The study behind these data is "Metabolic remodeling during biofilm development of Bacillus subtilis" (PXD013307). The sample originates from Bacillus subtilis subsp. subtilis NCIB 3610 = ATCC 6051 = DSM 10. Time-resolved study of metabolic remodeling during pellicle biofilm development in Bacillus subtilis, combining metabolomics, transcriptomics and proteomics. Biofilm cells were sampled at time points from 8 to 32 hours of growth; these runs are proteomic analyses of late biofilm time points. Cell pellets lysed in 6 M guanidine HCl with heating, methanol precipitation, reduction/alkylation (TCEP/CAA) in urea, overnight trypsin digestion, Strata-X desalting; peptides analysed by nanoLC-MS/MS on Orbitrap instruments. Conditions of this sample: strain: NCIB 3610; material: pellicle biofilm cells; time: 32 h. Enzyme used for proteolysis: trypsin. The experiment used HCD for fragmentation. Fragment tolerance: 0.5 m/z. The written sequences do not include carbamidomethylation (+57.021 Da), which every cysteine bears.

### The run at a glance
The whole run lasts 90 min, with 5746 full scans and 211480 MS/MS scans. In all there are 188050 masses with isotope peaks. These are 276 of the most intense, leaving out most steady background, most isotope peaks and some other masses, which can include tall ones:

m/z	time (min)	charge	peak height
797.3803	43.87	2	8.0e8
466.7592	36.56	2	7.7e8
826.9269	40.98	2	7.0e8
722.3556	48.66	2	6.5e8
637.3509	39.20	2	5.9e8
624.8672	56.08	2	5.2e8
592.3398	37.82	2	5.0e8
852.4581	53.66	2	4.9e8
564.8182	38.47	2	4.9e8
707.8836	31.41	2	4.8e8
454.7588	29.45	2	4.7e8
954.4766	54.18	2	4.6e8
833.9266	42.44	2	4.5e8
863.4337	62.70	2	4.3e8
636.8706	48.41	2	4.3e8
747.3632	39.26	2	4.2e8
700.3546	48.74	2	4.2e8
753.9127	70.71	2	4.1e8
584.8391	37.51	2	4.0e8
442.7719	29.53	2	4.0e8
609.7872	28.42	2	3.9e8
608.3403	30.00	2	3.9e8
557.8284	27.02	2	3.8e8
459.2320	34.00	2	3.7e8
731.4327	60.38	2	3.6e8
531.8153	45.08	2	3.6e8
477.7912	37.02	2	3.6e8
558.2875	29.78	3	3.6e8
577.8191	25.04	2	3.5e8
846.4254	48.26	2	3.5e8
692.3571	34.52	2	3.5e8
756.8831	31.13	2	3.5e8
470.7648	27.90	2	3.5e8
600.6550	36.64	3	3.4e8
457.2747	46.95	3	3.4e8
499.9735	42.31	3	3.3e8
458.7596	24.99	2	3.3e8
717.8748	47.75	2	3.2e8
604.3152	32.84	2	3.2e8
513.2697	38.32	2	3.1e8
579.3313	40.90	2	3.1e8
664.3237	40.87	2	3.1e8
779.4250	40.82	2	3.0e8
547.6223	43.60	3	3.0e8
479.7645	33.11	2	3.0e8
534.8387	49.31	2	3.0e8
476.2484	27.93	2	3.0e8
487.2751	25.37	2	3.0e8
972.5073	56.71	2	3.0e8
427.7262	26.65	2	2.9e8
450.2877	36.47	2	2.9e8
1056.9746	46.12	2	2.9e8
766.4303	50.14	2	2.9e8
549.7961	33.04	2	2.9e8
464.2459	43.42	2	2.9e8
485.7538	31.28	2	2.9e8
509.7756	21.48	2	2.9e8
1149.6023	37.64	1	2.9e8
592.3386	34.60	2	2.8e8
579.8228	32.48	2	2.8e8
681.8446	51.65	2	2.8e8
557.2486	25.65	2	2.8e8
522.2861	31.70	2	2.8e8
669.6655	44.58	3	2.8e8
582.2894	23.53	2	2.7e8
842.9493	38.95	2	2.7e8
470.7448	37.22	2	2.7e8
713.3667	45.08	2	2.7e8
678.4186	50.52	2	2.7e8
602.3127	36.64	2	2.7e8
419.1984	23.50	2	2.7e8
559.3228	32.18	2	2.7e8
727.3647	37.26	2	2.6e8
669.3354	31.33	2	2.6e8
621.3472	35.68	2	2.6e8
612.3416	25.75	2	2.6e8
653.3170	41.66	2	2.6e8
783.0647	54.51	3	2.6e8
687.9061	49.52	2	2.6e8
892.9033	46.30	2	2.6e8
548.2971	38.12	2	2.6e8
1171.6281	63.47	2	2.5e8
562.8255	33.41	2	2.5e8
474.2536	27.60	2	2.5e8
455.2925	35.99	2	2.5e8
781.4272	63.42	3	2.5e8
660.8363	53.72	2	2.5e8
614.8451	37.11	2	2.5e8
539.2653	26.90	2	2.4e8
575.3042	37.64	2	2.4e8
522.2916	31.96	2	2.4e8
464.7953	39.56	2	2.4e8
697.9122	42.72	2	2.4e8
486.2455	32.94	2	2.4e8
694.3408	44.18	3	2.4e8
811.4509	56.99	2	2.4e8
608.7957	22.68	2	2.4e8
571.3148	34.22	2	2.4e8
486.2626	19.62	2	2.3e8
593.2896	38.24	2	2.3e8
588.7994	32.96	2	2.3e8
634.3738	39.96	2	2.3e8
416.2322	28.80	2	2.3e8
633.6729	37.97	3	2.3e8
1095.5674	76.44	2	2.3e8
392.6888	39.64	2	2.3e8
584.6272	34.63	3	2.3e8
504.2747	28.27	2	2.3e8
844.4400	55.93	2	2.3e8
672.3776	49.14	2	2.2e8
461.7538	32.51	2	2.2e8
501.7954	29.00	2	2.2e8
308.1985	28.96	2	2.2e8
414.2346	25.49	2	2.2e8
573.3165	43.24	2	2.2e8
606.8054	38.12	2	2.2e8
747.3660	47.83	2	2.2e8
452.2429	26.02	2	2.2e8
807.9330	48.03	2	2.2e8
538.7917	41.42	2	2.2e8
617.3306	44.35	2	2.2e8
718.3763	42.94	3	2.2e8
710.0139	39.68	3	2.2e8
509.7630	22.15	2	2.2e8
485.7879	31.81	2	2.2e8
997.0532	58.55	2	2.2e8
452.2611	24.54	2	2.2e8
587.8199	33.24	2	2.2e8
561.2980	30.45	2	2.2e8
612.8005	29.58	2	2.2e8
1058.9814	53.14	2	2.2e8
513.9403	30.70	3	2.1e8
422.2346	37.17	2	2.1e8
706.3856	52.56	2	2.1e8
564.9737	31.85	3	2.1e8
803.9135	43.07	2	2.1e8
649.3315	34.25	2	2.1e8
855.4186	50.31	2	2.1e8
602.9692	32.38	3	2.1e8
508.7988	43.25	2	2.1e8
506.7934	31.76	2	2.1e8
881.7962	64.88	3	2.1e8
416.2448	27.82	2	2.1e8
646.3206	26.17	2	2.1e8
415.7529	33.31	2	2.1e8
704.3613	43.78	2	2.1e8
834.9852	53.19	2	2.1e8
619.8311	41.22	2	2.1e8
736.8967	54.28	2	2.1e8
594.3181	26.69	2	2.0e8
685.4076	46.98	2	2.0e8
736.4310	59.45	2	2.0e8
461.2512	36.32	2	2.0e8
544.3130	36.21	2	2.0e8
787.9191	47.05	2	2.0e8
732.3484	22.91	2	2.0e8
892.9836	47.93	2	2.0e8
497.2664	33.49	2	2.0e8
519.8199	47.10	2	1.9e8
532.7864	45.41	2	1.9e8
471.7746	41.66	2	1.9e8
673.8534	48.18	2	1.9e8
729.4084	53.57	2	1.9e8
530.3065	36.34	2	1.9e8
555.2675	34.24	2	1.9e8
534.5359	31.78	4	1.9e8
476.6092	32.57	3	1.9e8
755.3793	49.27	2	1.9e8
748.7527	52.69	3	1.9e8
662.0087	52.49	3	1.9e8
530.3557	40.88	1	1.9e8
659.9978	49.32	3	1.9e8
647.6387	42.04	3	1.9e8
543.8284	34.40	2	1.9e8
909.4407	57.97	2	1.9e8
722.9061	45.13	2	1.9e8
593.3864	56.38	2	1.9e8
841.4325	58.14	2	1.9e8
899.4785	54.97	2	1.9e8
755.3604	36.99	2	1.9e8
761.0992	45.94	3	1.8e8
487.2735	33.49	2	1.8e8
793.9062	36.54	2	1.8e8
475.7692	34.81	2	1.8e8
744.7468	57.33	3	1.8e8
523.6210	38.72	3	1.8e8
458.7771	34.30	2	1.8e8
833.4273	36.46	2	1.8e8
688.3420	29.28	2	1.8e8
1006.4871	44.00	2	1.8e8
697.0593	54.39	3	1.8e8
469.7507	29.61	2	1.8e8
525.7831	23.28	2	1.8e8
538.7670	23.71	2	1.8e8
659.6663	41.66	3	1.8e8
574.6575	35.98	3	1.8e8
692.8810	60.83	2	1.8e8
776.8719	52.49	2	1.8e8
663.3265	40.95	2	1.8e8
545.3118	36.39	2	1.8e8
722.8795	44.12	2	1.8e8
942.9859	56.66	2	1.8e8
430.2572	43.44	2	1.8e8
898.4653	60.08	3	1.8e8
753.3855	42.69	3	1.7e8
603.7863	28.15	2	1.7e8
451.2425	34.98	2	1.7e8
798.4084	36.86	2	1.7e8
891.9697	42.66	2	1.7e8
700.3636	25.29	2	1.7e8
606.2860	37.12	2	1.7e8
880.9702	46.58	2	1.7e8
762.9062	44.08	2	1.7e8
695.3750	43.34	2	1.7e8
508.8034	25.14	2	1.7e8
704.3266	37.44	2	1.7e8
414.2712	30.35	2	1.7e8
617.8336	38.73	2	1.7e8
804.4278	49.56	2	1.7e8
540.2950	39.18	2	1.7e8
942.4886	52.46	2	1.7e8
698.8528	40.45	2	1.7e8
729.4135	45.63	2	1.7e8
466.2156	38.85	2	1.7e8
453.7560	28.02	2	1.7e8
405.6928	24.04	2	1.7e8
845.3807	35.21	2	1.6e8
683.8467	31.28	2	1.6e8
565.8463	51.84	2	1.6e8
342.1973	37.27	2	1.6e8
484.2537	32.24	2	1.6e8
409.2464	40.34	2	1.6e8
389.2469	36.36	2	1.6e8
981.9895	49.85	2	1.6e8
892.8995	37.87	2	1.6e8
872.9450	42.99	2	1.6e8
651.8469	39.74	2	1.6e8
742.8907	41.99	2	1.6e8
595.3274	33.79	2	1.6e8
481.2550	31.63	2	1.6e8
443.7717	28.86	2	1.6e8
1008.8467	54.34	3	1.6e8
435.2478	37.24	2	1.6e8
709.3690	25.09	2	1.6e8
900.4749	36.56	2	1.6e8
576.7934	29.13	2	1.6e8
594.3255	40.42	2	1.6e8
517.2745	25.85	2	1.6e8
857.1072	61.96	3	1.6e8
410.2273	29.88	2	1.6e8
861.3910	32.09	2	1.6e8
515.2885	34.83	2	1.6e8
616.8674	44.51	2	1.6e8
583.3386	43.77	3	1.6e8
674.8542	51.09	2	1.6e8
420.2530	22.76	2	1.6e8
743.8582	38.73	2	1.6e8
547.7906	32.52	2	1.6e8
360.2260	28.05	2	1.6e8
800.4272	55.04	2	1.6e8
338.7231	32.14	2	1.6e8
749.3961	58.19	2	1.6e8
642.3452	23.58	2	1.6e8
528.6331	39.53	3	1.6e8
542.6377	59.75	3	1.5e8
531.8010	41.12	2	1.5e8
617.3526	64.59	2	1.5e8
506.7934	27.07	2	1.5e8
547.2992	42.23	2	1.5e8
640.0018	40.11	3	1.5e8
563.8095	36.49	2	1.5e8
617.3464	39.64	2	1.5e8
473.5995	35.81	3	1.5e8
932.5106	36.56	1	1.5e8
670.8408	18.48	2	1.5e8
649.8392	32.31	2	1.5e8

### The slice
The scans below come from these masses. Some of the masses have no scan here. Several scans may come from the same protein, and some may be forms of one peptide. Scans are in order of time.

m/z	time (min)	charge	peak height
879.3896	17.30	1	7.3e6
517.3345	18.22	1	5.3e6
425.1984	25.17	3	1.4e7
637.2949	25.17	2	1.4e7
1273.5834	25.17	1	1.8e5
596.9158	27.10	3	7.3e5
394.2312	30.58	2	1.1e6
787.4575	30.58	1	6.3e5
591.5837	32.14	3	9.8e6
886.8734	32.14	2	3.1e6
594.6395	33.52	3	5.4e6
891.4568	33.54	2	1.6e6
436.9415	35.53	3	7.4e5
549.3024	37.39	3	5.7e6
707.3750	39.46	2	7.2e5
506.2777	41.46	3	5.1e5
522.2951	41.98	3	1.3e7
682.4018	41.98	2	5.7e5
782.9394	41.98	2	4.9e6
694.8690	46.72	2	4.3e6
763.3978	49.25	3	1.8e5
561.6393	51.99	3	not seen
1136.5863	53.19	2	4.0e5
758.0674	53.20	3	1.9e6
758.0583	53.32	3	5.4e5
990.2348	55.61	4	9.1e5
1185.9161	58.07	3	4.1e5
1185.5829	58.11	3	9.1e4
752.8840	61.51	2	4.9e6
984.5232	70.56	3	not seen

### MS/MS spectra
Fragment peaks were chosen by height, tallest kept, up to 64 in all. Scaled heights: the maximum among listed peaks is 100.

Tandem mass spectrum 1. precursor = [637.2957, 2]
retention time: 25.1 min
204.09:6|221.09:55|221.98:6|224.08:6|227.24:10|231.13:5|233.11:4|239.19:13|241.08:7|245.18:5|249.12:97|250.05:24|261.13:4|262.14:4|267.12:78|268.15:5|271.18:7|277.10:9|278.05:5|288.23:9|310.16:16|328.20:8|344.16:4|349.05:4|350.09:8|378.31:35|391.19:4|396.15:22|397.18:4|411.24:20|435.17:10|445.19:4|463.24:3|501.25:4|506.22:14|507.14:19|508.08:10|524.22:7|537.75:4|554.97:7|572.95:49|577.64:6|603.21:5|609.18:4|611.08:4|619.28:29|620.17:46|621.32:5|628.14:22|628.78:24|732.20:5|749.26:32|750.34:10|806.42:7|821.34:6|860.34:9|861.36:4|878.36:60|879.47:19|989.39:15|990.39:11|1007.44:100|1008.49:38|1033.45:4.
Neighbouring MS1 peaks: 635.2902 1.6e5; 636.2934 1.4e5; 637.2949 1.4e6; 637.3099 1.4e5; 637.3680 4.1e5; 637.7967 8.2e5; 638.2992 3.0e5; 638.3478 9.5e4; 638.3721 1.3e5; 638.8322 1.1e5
Best match: EHEEENAFLR (confidence 99%)
Source protein: Uncharacterized protein SufA (sufA, O32113)
Matched peaks:
a2	239.19
b2-H2O	249.12
b2	267.12
y2-NH3	271.18
y2	288.23
b3	396.15
b3 iso1	397.18
y3	435.17
y4	506.22
b4-H2O	507.14
y9^2	572.95
y5-NH3	603.21
y5	620.17
y5 iso1	621.32
parent-H2O^2	628.14
y6-NH3	732.20
y6	749.26
y6 iso1	750.34
b7-H2O	821.34
y7-H2O	860.34
y7	878.36
y7 iso1	879.47
y8-H2O	989.39
y8	1007.44
y8 iso1	1008.49

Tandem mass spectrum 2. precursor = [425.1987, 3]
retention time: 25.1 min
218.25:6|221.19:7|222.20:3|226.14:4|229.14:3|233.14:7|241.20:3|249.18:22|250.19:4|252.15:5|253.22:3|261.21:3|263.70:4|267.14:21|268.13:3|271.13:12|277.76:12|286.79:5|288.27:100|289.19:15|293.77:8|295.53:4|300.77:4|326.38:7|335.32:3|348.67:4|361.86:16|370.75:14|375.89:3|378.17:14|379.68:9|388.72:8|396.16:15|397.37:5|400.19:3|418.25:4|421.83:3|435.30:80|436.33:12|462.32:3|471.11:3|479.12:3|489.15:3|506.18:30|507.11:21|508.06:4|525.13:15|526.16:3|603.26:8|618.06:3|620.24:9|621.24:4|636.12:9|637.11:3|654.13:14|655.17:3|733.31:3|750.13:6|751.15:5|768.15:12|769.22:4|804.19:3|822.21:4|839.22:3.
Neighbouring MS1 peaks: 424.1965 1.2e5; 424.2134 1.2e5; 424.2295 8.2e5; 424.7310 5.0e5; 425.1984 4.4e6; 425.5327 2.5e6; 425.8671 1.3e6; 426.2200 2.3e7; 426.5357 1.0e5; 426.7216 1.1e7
The same neutral mass as scan 1, at another charge and at about the same time. Recurring here: scan 1's b2, b3, y2, y3, y4 and y5.
Best match: EHEEENAFLR (confidence 99%)
Source protein: Uncharacterized protein SufA (sufA, O32113)
Matched peaks:
b2-H2O	249.18
b2	267.14
y2-NH3	271.13
y2	288.27
b3-H2O	378.17
b3	396.16
y3	435.30
y3 iso1	436.33
y4	506.18
b4	525.13
b4 iso1	526.16
y5-NH3	603.26
y5	620.24
y5 iso1	621.24
b5-H2O	636.12
b5-H2O iso1	637.11
b5	654.13
b5 iso1	655.17
b6	768.15
b6 iso1	769.22
b7	839.22

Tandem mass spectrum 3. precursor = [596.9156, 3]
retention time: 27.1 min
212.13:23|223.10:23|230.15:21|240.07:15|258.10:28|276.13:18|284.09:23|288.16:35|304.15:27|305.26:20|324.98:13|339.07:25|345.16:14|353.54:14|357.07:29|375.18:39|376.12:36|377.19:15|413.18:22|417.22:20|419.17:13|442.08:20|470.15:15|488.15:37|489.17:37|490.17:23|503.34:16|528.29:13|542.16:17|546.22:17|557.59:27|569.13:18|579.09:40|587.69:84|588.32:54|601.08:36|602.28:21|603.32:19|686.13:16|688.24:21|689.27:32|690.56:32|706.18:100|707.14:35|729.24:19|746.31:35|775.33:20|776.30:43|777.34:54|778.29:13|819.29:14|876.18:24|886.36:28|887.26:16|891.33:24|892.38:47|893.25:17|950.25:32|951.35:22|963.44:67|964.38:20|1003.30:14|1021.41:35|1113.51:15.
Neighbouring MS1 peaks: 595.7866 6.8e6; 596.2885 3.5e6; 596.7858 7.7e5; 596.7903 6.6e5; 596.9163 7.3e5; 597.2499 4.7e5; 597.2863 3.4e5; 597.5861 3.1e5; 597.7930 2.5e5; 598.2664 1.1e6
Best match: GGGCSGLSYGM[+15.9949]GFEHEK (confidence 99%)
Source protein: Uncharacterized protein SufA (sufA, O32113)
Matched peaks:
y2-H2O	258.10
y2	276.13
b8^2	339.07
y5^2	345.16
y3	413.18
b5	419.17
y4	542.16
y9^2	557.59
y10^2	601.08
y12^2	686.13
y5	689.27
y13^2 or y6-NH3	729.24
y6	746.31
y8	950.25
y8 iso1	951.35
y9	1113.51

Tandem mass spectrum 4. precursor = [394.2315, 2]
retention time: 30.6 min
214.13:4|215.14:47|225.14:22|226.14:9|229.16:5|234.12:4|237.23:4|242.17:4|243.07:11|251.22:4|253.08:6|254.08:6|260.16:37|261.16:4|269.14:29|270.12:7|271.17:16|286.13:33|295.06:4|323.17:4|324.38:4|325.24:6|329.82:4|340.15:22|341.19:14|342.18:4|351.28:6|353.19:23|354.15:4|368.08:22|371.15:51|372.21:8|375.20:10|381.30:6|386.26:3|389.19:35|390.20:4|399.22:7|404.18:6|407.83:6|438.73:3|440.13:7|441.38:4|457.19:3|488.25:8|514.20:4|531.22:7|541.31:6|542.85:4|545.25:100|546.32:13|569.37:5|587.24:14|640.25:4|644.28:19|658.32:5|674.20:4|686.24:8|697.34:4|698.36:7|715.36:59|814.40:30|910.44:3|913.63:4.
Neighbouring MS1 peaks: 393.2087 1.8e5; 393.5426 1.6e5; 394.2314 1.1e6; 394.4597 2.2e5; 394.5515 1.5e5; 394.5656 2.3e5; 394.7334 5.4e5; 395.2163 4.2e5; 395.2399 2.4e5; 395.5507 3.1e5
Best match: ELGVEIK (confidence 90%)
Source protein: PTS system fructose-specific EIIABC component (fruA, P71012)
Matched peaks:
a2	215.14
b2-H2O	225.14
y2-H2O	242.17
b2	243.07
y2	260.16
y3-H2O or a4	371.15
y3	389.19
y3 iso1	390.20
b4	399.22
y4	488.25
y5	545.25
y5 iso1	546.32
y6	658.32

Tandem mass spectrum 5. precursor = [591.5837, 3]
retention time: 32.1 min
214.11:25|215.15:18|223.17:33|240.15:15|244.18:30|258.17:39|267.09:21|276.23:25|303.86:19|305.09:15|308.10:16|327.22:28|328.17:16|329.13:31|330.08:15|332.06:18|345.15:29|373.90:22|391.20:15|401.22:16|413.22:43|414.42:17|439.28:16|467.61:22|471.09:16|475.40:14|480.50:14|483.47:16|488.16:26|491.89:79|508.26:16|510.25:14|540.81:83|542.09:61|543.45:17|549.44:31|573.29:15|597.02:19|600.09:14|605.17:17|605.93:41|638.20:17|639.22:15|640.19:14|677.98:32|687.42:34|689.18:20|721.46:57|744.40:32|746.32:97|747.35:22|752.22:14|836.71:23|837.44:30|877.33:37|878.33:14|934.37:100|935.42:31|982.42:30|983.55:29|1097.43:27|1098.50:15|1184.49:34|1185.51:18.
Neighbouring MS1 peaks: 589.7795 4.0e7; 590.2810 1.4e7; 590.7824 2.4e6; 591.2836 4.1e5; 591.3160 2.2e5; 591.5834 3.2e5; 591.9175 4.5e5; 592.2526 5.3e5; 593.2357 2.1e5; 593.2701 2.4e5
Relative to scan 3, the neutral mass is about 16.00 Da lighter. The peaks in common include that scan's y2, y3, y4, y5, y5^2 and y6. Moved by the same mass, divided by the ion's charge: that scan's y8 to 934.37, y9 to 1097.43, y9^2 to 549.44, y12^2 to 677.98.
Best match: GGGCSGLSYGMGFEHEK (confidence 99%)
Source protein: Uncharacterized protein SufA (sufA, O32113)
Matched peaks:
y2	276.23
b4	332.06
y5^2	345.15
y3	413.22
y7^2	439.28
y8^2	467.61
y4	542.09
y9^2	549.44
y12^2	677.98
y5	689.18
y13^2	721.46
y6	746.32
y6 iso1	747.35
y7	877.33
y8	934.37
y8 iso1	935.42
y9	1097.43
y9 iso1	1098.50
y10	1184.49
y10 iso1	1185.51

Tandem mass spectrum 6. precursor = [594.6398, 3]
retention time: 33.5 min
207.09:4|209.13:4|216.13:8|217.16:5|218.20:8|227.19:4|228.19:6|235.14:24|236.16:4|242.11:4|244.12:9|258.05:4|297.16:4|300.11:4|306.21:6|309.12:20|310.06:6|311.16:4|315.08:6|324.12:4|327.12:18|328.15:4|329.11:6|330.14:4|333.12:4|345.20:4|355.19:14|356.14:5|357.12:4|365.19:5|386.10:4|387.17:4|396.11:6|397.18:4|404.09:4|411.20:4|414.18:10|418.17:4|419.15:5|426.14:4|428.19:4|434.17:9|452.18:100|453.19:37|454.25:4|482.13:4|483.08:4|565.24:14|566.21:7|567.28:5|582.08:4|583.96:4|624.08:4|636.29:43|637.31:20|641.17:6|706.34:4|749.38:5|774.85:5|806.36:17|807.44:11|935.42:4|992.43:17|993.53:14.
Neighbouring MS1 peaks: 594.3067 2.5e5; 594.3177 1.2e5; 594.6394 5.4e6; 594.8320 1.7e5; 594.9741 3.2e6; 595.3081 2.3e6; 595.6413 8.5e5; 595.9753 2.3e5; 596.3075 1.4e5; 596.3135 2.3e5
Best match: ESQSSTGIGEGIAIPHAK (confidence 99%)
Source protein: PTS system fructose-specific EIIABC component (fruA, P71012)
Matched peaks:
y2	218.20
b3-H2O	327.12
b3	345.20
y3	355.19
y3 iso1	356.14
y4-H2O	434.17
y4	452.18
y4 iso1	453.19
y5	565.24
y6	636.29
y6 iso1	637.31
y7	749.38
y8	806.36
y8 iso1	807.44
y9	935.42
y10	992.43

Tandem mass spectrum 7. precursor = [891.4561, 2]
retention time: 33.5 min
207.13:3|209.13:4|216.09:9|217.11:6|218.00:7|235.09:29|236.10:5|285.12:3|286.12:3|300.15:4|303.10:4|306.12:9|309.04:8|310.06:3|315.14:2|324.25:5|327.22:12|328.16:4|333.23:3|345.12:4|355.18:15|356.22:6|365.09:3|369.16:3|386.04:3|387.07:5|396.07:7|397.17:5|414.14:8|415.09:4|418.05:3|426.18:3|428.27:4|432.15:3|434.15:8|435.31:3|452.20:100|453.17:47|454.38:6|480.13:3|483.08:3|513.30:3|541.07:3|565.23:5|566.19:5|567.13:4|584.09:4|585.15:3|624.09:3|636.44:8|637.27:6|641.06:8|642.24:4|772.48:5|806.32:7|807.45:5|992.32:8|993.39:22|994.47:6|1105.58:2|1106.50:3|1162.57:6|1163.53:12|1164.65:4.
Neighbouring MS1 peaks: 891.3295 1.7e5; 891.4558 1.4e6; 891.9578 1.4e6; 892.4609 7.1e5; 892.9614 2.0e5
The same neutral mass as scan 6, in a different charge state and at about the same time. Shared peaks include scan 6's b3, y2, y3, y4, y5, y6 and y8.
Best match: ESQSSTGIGEGIAIPHAK (confidence 99%)
Source protein: PTS system fructose-specific EIIABC component (fruA, P71012)
Matched peaks:
y2	218.00
b3-H2O	327.22
b3	345.12
y3	355.18
b4-H2O	414.14
b4	432.15
y4-H2O	434.15
y4	452.20
y5	565.23
y6	636.44
y8	806.32
y11	1105.58
y12	1162.57

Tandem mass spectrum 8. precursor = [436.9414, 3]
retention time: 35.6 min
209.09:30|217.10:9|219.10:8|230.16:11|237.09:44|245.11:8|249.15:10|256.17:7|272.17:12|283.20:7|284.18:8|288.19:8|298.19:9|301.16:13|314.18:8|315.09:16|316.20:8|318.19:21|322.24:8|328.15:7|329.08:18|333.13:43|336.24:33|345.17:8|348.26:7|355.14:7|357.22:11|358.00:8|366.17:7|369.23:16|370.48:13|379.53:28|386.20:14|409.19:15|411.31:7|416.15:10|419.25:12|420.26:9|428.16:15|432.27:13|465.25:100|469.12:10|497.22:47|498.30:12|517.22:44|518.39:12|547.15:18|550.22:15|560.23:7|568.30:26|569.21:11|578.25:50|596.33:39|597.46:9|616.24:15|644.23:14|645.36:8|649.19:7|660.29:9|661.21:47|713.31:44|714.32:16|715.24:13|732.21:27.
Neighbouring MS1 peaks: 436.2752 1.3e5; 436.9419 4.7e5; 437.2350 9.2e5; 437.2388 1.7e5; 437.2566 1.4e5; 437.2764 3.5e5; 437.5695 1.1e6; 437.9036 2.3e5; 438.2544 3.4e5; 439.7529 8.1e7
Best match: RVLQVPVTAGIR (confidence 99%)
Source protein: PTS system fructose-specific EIIABC component (fruA, P71012)
Matched peaks:
b4^2	249.15
b2	256.17
y2	288.19
y3-NH3	328.15
y3	345.17
y7-H2O^2	348.26
y7^2	357.22
b3	369.23
y4	416.15
b4	497.22
b4 iso1	498.30
y5	517.22
y5 iso1	518.39
b5-H2O	578.25
b5	596.33
b5 iso1	597.46
y6	616.24
y7	713.31
y7 iso1	714.32

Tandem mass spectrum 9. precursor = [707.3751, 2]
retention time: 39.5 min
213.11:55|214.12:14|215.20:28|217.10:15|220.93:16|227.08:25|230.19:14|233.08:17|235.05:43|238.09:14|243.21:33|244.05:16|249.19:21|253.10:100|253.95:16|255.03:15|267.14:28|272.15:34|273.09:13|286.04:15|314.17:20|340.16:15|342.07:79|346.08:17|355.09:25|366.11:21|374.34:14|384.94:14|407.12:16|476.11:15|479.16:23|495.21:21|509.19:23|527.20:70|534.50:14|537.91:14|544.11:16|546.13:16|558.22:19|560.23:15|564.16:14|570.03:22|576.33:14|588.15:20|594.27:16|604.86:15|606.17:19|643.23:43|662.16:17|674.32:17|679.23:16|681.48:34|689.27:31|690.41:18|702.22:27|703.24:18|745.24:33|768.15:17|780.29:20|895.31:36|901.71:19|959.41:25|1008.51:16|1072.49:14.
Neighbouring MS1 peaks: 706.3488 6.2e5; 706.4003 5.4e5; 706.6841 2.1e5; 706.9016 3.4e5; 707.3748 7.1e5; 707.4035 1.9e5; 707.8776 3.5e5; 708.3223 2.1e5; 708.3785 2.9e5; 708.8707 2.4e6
Best match: VLELDVAM[+15.9949]PGTPR (confidence 99%)
Source protein: Organic hydroperoxide resistance protein OhrA (ohrA, O34762)
Matched peaks:
b2	213.11
y2	272.15
a3	314.17
b3	342.07
y3-H2O	355.09
y5-H2O	509.19
y5	527.20
y6	674.32
y7	745.24
y9	959.41
y10	1072.49

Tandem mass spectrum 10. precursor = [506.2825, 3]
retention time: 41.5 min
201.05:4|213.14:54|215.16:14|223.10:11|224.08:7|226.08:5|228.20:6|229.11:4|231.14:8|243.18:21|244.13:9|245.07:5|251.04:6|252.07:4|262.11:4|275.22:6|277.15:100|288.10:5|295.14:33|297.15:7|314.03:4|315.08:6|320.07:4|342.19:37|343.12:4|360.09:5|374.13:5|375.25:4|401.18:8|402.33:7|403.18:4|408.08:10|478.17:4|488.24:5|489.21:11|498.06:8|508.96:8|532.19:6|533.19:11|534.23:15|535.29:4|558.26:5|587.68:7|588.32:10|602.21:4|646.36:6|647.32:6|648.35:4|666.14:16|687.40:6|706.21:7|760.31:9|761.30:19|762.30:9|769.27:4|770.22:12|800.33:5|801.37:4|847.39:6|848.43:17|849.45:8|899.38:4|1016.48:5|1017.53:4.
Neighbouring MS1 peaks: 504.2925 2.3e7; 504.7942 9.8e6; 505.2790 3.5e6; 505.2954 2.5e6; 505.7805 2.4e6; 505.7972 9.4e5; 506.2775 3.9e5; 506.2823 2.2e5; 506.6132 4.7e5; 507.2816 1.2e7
Best match: GEGVSASELEALVKK (confidence 90%)
Source protein: Organic hydroperoxide resistance protein OhrA (ohrA, O34762)
Matched peaks:
b3-H2O	226.08
y2	275.22
y3	374.13
y9^2	508.96
y5	558.26
b7	588.32
y13^2	666.14
y6	687.40
y9	1016.48
y9 iso1	1017.53

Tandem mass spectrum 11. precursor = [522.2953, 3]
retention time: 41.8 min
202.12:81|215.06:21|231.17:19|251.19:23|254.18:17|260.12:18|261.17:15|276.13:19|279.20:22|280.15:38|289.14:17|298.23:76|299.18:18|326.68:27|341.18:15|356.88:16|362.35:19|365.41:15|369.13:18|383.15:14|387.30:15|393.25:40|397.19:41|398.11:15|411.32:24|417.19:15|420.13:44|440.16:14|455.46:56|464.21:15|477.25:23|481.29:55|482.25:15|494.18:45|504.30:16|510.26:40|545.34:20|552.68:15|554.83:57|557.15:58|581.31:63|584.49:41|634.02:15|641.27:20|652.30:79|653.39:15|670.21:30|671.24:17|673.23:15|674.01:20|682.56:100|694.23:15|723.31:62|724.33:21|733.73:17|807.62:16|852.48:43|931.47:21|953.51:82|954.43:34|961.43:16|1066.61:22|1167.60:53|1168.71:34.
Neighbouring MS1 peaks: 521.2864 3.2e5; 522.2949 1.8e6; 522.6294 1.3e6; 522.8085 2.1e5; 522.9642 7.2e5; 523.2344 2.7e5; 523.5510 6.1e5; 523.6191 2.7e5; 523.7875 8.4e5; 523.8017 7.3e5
Best match: SNPVTITEAAALHIK (confidence 99%)
Source protein: Uncharacterized protein SufA (sufA, O32113)
Matched peaks:
b2	202.12
y2	260.12
y6^2	326.68
y7^2	362.35
y3	397.19
y13^3	455.46
y9^2	477.25
y4	510.26
y5	581.31
y11^2	584.49
y12^2	634.02
y6	652.30
y13^2	682.56
y7	723.31
y7 iso1	724.33
y8	852.48
y9	953.51
y9 iso1	954.43
y10	1066.61
y11	1167.60
y11 iso1	1168.71

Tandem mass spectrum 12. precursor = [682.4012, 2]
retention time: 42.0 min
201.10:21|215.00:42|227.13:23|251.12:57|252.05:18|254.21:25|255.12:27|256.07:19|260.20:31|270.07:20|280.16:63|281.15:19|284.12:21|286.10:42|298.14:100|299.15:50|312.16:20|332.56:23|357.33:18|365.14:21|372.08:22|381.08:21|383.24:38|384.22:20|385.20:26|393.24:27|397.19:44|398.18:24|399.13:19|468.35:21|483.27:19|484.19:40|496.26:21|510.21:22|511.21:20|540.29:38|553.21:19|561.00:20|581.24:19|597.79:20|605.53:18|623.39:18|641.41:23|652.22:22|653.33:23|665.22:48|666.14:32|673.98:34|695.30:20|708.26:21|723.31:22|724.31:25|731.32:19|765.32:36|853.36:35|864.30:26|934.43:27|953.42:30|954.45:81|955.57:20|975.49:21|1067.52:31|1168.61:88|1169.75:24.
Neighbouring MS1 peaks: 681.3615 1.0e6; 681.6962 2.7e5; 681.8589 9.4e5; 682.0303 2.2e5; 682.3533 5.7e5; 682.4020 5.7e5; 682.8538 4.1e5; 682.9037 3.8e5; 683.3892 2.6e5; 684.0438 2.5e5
Against scan 11, this peptide measures about 201.08 Da lighter. The two peak together, so the shorter may have broken off the longer in the ion source. Shared peaks include scan 11's y2, y3, y4, y5, y6, y7 and y9.
Best match: PVTITEAAALHIK (confidence 99%)
Source protein: Uncharacterized protein SufA (sufA, O32113)
Matched peaks:
y2	260.20
a3	270.07
b3-H2O	280.16
b3	298.14
a4	383.24
b4-H2O	393.24
y3	397.19
y4	510.21
y5	581.24
b6-H2O	623.39
b6	641.41
y6	652.22
y7	723.31
b8-H2O	765.32
y9	953.42

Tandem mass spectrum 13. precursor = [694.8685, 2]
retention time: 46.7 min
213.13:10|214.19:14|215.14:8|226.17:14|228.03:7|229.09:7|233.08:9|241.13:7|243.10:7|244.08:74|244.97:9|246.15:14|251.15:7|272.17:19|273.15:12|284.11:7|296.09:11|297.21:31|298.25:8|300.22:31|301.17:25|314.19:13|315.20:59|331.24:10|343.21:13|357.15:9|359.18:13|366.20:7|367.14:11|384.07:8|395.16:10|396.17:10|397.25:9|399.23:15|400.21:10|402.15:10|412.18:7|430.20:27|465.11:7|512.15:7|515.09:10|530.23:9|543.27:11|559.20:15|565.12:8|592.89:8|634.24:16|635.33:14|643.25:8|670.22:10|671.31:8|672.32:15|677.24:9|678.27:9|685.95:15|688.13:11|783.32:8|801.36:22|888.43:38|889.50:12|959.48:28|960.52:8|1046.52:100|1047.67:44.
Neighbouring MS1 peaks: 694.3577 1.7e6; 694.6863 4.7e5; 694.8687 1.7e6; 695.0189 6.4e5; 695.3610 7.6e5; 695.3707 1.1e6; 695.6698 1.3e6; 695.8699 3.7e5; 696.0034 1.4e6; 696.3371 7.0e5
Against scan 10, this peptide measures about 128.10 Da lighter. Moved by the same mass: scan 10's y3 to 246.15 (y2 here), y6 to 559.20 (y5 here), y9 to 888.43 (y8 here).
Best match: GEGVSASELEALVK (confidence 99%)
Source protein: Organic hydroperoxide resistance protein OhrA (ohrA, O34762)
Matched peaks:
y2-H2O	228.03
b3	244.08
y2	246.15
a4	315.20
b4	343.21
y3	359.18
a5	402.15
y4 or b5	430.20
y5	559.20
y12-H2O^2	592.89
y6	672.32
parent-H2O^2	685.95
y7	801.36
y8	888.43
y8 iso1	889.50
y9	959.48
y9 iso1	960.52
y10	1046.52
y10 iso1	1047.67

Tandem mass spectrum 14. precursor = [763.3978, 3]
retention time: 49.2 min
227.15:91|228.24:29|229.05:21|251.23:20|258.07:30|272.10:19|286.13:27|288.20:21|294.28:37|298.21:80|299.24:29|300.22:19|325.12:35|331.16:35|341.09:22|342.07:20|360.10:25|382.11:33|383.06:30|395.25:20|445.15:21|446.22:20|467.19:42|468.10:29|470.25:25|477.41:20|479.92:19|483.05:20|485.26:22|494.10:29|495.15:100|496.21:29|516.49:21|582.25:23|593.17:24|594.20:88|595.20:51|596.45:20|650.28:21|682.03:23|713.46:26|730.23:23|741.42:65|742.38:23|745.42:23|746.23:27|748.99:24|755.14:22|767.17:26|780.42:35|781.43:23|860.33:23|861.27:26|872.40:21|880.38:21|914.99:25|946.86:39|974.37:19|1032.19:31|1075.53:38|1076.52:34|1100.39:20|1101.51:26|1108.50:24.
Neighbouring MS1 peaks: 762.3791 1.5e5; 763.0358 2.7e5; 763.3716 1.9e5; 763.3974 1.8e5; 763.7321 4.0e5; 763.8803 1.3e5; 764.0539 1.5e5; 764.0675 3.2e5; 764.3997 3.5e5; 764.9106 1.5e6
Best match: ILAVTACPTGIAHTFM[+15.9949]AADALK (confidence 90%)
Source protein: PTS system fructose-specific EIIABC component (fruA, P71012)
Matched peaks:
b2	227.15
b3	298.21
y3	331.16
y11^2	596.45
y15^2	780.42
y16^2	860.33
y18^2	946.86

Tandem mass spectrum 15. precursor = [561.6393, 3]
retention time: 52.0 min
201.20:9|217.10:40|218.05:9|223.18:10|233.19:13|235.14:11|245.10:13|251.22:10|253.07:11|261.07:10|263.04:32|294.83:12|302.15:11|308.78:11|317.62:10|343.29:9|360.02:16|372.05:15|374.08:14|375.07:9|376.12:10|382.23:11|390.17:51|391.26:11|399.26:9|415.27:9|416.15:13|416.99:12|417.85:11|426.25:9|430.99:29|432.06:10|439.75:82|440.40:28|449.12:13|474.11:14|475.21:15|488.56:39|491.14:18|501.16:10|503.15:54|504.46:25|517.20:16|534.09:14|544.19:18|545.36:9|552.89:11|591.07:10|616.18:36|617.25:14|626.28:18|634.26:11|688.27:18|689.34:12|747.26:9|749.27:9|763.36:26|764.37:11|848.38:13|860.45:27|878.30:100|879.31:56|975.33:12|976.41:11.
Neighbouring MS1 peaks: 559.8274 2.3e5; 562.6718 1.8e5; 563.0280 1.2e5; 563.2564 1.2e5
Best match: no peptide assigned

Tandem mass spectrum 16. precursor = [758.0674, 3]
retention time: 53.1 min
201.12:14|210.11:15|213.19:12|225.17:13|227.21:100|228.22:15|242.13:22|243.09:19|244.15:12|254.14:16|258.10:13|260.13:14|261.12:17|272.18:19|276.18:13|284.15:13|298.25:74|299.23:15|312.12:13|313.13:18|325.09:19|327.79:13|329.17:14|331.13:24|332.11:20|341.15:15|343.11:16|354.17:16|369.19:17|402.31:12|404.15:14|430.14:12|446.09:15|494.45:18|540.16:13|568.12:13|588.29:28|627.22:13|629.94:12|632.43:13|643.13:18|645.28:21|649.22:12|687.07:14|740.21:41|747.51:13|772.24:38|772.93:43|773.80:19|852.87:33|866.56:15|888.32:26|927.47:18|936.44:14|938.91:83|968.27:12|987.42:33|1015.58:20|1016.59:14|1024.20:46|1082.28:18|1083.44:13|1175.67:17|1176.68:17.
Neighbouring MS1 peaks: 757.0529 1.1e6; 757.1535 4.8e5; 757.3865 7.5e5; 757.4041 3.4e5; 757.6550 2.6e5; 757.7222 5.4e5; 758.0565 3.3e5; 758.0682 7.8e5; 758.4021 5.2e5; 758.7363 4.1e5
Relative to scan 14, this peptide measures about 15.99 Da lighter. The peaks in common include that scan's b2, b3 and y3. Moved by the same mass, divided by the ion's charge: scan 14's y15^2 to 772.24, y18^2 to 938.91.
Best match: ILAVTACPTGIAHTFMAADALK (confidence 99%)
Source protein: PTS system fructose-specific EIIABC component (fruA, P71012)
Matched peaks:
b2	227.21
y2-H2O	242.13
y2	260.13
b3	298.25
y3-H2O	313.13
y3	331.13
y4	446.09
y6 or y11^2	588.29
y15^2	772.24
y16^2	852.87
y8	866.56
y17^2	888.32
b9	927.47
y18^2	938.91
y11	1175.67

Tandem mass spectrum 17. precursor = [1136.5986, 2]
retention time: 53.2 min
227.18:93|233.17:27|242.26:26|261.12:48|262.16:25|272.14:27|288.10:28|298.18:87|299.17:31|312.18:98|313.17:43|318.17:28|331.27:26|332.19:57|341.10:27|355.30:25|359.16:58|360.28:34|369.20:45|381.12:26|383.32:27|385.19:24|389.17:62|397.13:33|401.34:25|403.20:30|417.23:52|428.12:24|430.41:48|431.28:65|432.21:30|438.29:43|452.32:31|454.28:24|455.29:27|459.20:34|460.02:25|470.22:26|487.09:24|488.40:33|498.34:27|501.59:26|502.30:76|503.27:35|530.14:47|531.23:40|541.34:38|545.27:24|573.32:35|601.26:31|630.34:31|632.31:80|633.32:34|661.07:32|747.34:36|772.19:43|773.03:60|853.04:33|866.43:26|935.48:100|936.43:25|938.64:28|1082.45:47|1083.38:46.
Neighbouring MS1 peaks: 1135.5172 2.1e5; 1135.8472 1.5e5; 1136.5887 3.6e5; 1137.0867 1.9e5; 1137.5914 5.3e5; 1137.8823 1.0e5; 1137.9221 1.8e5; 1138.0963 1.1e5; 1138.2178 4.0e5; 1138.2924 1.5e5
The same neutral mass as scan 16, at another charge and at about the same time. Recurring here: that scan's b2, b3, y3, y8 and y18^2.
Best match: ILAVTACPTGIAHTFMAADALK (confidence 90%)
Source protein: PTS system fructose-specific EIIABC component (fruA, P71012)
Matched peaks:
b2	227.18
y2-H2O	242.26
b3	298.18
y3	331.27
b4	397.13
a5	470.22
b5	498.34
y8	866.43
y18^2	938.64

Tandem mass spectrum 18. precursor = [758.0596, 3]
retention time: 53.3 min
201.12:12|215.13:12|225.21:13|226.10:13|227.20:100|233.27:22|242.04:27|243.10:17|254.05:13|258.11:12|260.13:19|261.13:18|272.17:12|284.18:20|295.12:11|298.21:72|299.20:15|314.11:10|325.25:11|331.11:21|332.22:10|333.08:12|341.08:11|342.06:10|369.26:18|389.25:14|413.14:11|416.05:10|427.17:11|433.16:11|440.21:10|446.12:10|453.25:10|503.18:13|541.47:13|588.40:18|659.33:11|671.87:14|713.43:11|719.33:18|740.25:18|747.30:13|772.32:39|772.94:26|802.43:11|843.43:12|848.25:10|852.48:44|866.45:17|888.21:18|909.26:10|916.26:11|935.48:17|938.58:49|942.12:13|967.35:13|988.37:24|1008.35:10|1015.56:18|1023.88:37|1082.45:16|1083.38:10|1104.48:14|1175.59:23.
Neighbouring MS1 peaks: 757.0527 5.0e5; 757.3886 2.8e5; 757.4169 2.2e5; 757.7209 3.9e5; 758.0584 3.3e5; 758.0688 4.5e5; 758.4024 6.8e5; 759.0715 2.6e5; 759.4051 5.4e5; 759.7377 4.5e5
The same precursor as scan 16 and at about the same time. Shared peaks include that scan's y3, y4, y8, y11, y15^2, y16^2, y17^2 and y18^2.
Best match: ILAVTACPTGIAHTFMAADALK (confidence 90%)
Source protein: PTS system fructose-specific EIIABC component (fruA, P71012)
Matched peaks:
b2	227.20
y2	260.13
b3	298.21
y3	331.11
a4	369.26
y4	446.12
y6 or y11^2	588.40
y7	719.33
y15^2	772.32
b16^2 or y16-H2O^2	843.43
y16^2	852.48
y8	866.45
y17^2	888.21
y18^2	938.58
y9	967.35
y20^2	1023.88
y10	1104.48
y11	1175.59

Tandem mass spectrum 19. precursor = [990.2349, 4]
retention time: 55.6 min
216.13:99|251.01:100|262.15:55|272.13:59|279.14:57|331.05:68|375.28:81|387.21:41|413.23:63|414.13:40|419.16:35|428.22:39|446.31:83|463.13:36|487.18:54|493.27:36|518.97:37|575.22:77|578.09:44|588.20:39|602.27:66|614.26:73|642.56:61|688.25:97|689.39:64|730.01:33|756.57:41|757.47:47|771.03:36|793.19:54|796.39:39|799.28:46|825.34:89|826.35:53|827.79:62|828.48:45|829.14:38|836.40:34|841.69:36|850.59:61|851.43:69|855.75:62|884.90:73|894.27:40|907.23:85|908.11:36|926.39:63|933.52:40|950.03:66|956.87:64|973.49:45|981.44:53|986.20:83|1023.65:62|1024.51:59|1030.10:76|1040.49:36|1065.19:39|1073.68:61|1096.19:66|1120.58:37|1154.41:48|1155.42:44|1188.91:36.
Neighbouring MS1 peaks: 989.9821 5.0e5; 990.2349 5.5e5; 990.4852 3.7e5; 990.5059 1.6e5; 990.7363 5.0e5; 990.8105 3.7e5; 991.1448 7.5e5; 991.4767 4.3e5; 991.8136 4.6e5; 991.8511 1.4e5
Best match: SKDGVDYESLDGQPAHLVFMIAATEGAN[+0.9840]NTHLEALSR (confidence 40%); SKDGVDYESLDGQPAHLVFMIAATEGANNTHLEALSR at M+1 (confidence 35%); SKDGVDYESLDGQPAHLVFMIAATEGANN[+0.9840]THLEALSR (confidence 15%)
Source protein: PTS system fructose-specific EIIABC component (fruA, P71012)
Matched peaks (top candidate):
b2	216.13
y2	262.15
b3	331.05
y3	375.28
y4	446.31
b5	487.18
y5	575.22
b6	602.27
y6	688.25
y7	825.34
y7 iso1	826.35
b8	894.27
y8	926.39
b18^2	956.87
b9	981.44
b19^2	1030.10
y9	1040.49
y20^2	1073.68

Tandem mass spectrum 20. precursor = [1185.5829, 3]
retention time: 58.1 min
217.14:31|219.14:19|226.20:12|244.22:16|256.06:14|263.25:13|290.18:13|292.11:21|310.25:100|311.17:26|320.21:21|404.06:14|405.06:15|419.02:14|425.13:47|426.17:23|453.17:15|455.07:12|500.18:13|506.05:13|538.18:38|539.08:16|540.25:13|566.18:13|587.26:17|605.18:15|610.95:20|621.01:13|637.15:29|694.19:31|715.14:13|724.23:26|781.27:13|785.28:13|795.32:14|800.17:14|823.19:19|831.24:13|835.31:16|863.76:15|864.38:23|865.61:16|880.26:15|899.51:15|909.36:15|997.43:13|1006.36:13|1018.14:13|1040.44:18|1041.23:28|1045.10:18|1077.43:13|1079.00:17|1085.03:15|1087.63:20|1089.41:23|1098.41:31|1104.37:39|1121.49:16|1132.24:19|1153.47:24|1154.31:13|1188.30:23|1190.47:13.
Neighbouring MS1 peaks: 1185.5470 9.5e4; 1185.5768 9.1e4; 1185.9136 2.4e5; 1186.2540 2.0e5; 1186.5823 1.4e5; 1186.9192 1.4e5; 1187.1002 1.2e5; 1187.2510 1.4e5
Best match: SESDSVFDQHGITVLVDKESLDIMNGTVIDYK (confidence 90%)
Source protein: Uncharacterized protein SufA (sufA, O32113)
Matched peaks:
b2	217.14
y2-H2O	292.11
y2	310.25
b4	419.02
y3	425.13
b5	506.05
y4	538.18
y4 iso1	539.08
b6	605.18
y5	637.15
y7	795.32
y8	909.36
y9	1040.44
b20^2	1087.63
a10	1104.37
b10	1132.24
y10	1153.47
y10 iso1	1154.31

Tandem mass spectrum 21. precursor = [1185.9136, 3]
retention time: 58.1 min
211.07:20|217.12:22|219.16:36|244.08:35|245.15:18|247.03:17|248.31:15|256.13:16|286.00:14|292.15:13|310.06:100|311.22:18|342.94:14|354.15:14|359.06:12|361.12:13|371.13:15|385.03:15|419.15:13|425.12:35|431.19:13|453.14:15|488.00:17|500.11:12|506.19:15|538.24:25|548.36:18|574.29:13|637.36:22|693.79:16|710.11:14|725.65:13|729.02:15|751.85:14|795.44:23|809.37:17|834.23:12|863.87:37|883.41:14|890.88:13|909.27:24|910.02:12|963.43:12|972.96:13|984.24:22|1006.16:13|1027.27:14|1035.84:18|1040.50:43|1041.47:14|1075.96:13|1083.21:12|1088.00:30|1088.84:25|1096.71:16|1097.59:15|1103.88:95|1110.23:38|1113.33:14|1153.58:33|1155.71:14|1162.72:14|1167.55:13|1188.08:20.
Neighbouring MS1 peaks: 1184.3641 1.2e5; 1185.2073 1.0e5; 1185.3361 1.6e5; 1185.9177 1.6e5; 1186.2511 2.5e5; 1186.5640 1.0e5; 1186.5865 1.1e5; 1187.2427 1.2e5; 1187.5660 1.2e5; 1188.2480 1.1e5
Best match: SESDSVFDQHGITVLVDKESLDIMNGTVIDYK at M+1 (confidence 85%); something unlisted (confidence 15%)
Source protein: Uncharacterized protein SufA (sufA, O32113)
Matched peaks:
b2	217.12
y2-H2O	292.15
y2	310.06
b4	419.15
y3	425.12
b5	506.19
y4	538.24
y5	637.36
b14^2 or y20^3	751.85
y7	795.44
y18^2	1027.27
y9	1040.50
y9 iso1	1041.47
b20^2	1088.00
y10	1153.58

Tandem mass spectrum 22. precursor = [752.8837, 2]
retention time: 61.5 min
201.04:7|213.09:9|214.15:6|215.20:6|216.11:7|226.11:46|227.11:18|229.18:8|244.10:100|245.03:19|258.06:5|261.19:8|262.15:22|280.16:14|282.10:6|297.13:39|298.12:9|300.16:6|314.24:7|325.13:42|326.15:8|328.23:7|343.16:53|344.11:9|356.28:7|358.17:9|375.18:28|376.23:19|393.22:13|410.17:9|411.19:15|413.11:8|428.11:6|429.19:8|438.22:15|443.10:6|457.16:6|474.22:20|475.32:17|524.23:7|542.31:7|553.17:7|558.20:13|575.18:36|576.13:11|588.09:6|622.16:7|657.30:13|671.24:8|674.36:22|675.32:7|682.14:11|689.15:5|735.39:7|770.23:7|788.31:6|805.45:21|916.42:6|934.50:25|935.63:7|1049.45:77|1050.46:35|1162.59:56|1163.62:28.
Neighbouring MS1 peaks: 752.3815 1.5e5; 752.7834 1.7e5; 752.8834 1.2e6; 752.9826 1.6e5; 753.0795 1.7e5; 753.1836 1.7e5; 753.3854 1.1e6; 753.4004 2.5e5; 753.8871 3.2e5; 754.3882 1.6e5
Best match: ENVIDEMVTVLDK (confidence 99%)
Source protein: PTS system fructose-specific EIIABC component (fruA, P71012)
Matched peaks:
a2	216.11
b2-H2O	226.11
b2	244.10
y2	262.15
b3-H2O	325.13
b3	343.16
y3-NH3	358.17
y3	375.18
b4-H2O	438.22
y4-NH3	457.16
y4	474.22
b5-H2O	553.17
y5	575.18
y5 iso1	576.13
y6-NH3	657.30
y6	674.36
y6 iso1	675.32
y7	805.45
y8-H2O	916.42
y8	934.50
y8 iso1	935.63
y9	1049.45
y9 iso1	1050.46
y10	1162.59
y10 iso1	1163.62

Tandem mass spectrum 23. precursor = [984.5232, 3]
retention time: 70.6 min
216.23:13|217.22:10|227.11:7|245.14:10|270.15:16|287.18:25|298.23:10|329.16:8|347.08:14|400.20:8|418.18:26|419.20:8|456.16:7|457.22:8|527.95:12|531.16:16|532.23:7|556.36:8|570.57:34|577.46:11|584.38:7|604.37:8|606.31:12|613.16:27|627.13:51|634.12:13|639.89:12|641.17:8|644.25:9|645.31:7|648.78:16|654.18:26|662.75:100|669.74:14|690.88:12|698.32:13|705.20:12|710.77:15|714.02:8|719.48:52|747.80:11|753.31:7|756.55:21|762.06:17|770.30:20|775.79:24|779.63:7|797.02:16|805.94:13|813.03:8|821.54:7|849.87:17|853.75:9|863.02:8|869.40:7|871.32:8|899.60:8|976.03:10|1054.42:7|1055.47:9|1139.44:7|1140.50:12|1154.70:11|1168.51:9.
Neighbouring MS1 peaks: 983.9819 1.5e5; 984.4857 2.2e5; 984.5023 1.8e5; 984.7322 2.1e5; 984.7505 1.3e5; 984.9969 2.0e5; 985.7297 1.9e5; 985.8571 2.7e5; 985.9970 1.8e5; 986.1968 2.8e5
Best match: not identified

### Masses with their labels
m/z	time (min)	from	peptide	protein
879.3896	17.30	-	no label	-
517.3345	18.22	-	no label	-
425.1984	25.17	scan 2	EHEEENAFLR	sufA
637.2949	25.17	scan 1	EHEEENAFLR	sufA
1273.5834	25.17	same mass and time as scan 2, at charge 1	EHEEENAFLR	sufA
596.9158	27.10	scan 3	GGGCSGLSYGM[+15.9949]GFEHEK	sufA
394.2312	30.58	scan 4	ELGVEIK	fruA
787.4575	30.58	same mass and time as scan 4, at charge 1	ELGVEIK	fruA
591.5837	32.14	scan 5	GGGCSGLSYGMGFEHEK	sufA
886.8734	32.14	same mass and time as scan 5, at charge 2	GGGCSGLSYGMGFEHEK	sufA
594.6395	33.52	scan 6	ESQSSTGIGEGIAIPHAK	fruA
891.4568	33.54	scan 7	ESQSSTGIGEGIAIPHAK	fruA
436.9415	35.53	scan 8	RVLQVPVTAGIR	fruA
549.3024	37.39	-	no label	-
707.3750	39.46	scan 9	VLELDVAM[+15.9949]PGTPR	ohrA
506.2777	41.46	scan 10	GEGVSASELEALVKK	ohrA
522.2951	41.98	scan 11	SNPVTITEAAALHIK	sufA
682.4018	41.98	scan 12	PVTITEAAALHIK	sufA
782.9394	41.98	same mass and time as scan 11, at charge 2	SNPVTITEAAALHIK	sufA
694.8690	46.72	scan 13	GEGVSASELEALVK	ohrA
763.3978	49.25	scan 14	ILAVTACPTGIAHTFM[+15.9949]AADALK	fruA
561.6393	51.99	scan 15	no label	-
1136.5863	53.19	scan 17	ILAVTACPTGIAHTFMAADALK	fruA
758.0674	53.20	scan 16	ILAVTACPTGIAHTFMAADALK	fruA
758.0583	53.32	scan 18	ILAVTACPTGIAHTFMAADALK	fruA
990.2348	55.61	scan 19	SKDGVDYESLDGQPAHLVFMIAATEGAN[+0.9840]NTHLEALSR (modification uncertain)	fruA
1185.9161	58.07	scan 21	SESDSVFDQHGITVLVDKESLDIMNGTVIDYK at M+1	sufA
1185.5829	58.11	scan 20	SESDSVFDQHGITVLVDKESLDIMNGTVIDYK	sufA
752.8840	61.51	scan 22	ENVIDEMVTVLDK	fruA
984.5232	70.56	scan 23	no label	-

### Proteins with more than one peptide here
- Scans 1, 2, 3, 5, 11, 12, 20 and 21: 5 peptides of Uncharacterized protein SufA (sufA, O32113). These scans cover residues 2-16, 21-30 and 35-83 of its 120 residues.
- Scans 4, 6, 7, 8, 14, 16, 17, 18, 19 and 22: 6 peptides of PTS system fructose-specific EIIABC component (fruA, P71012). These scans cover residues 22-34, 52-69, 83-119, 172-193, 198-204 and 245-256 of its 635 residues.
- Scans 9, 10 and 13: 3 peptides of Organic hydroperoxide resistance protein OhrA (ohrA, O34762). These scans cover residues 26-38 and 104-118 of its 141 residues.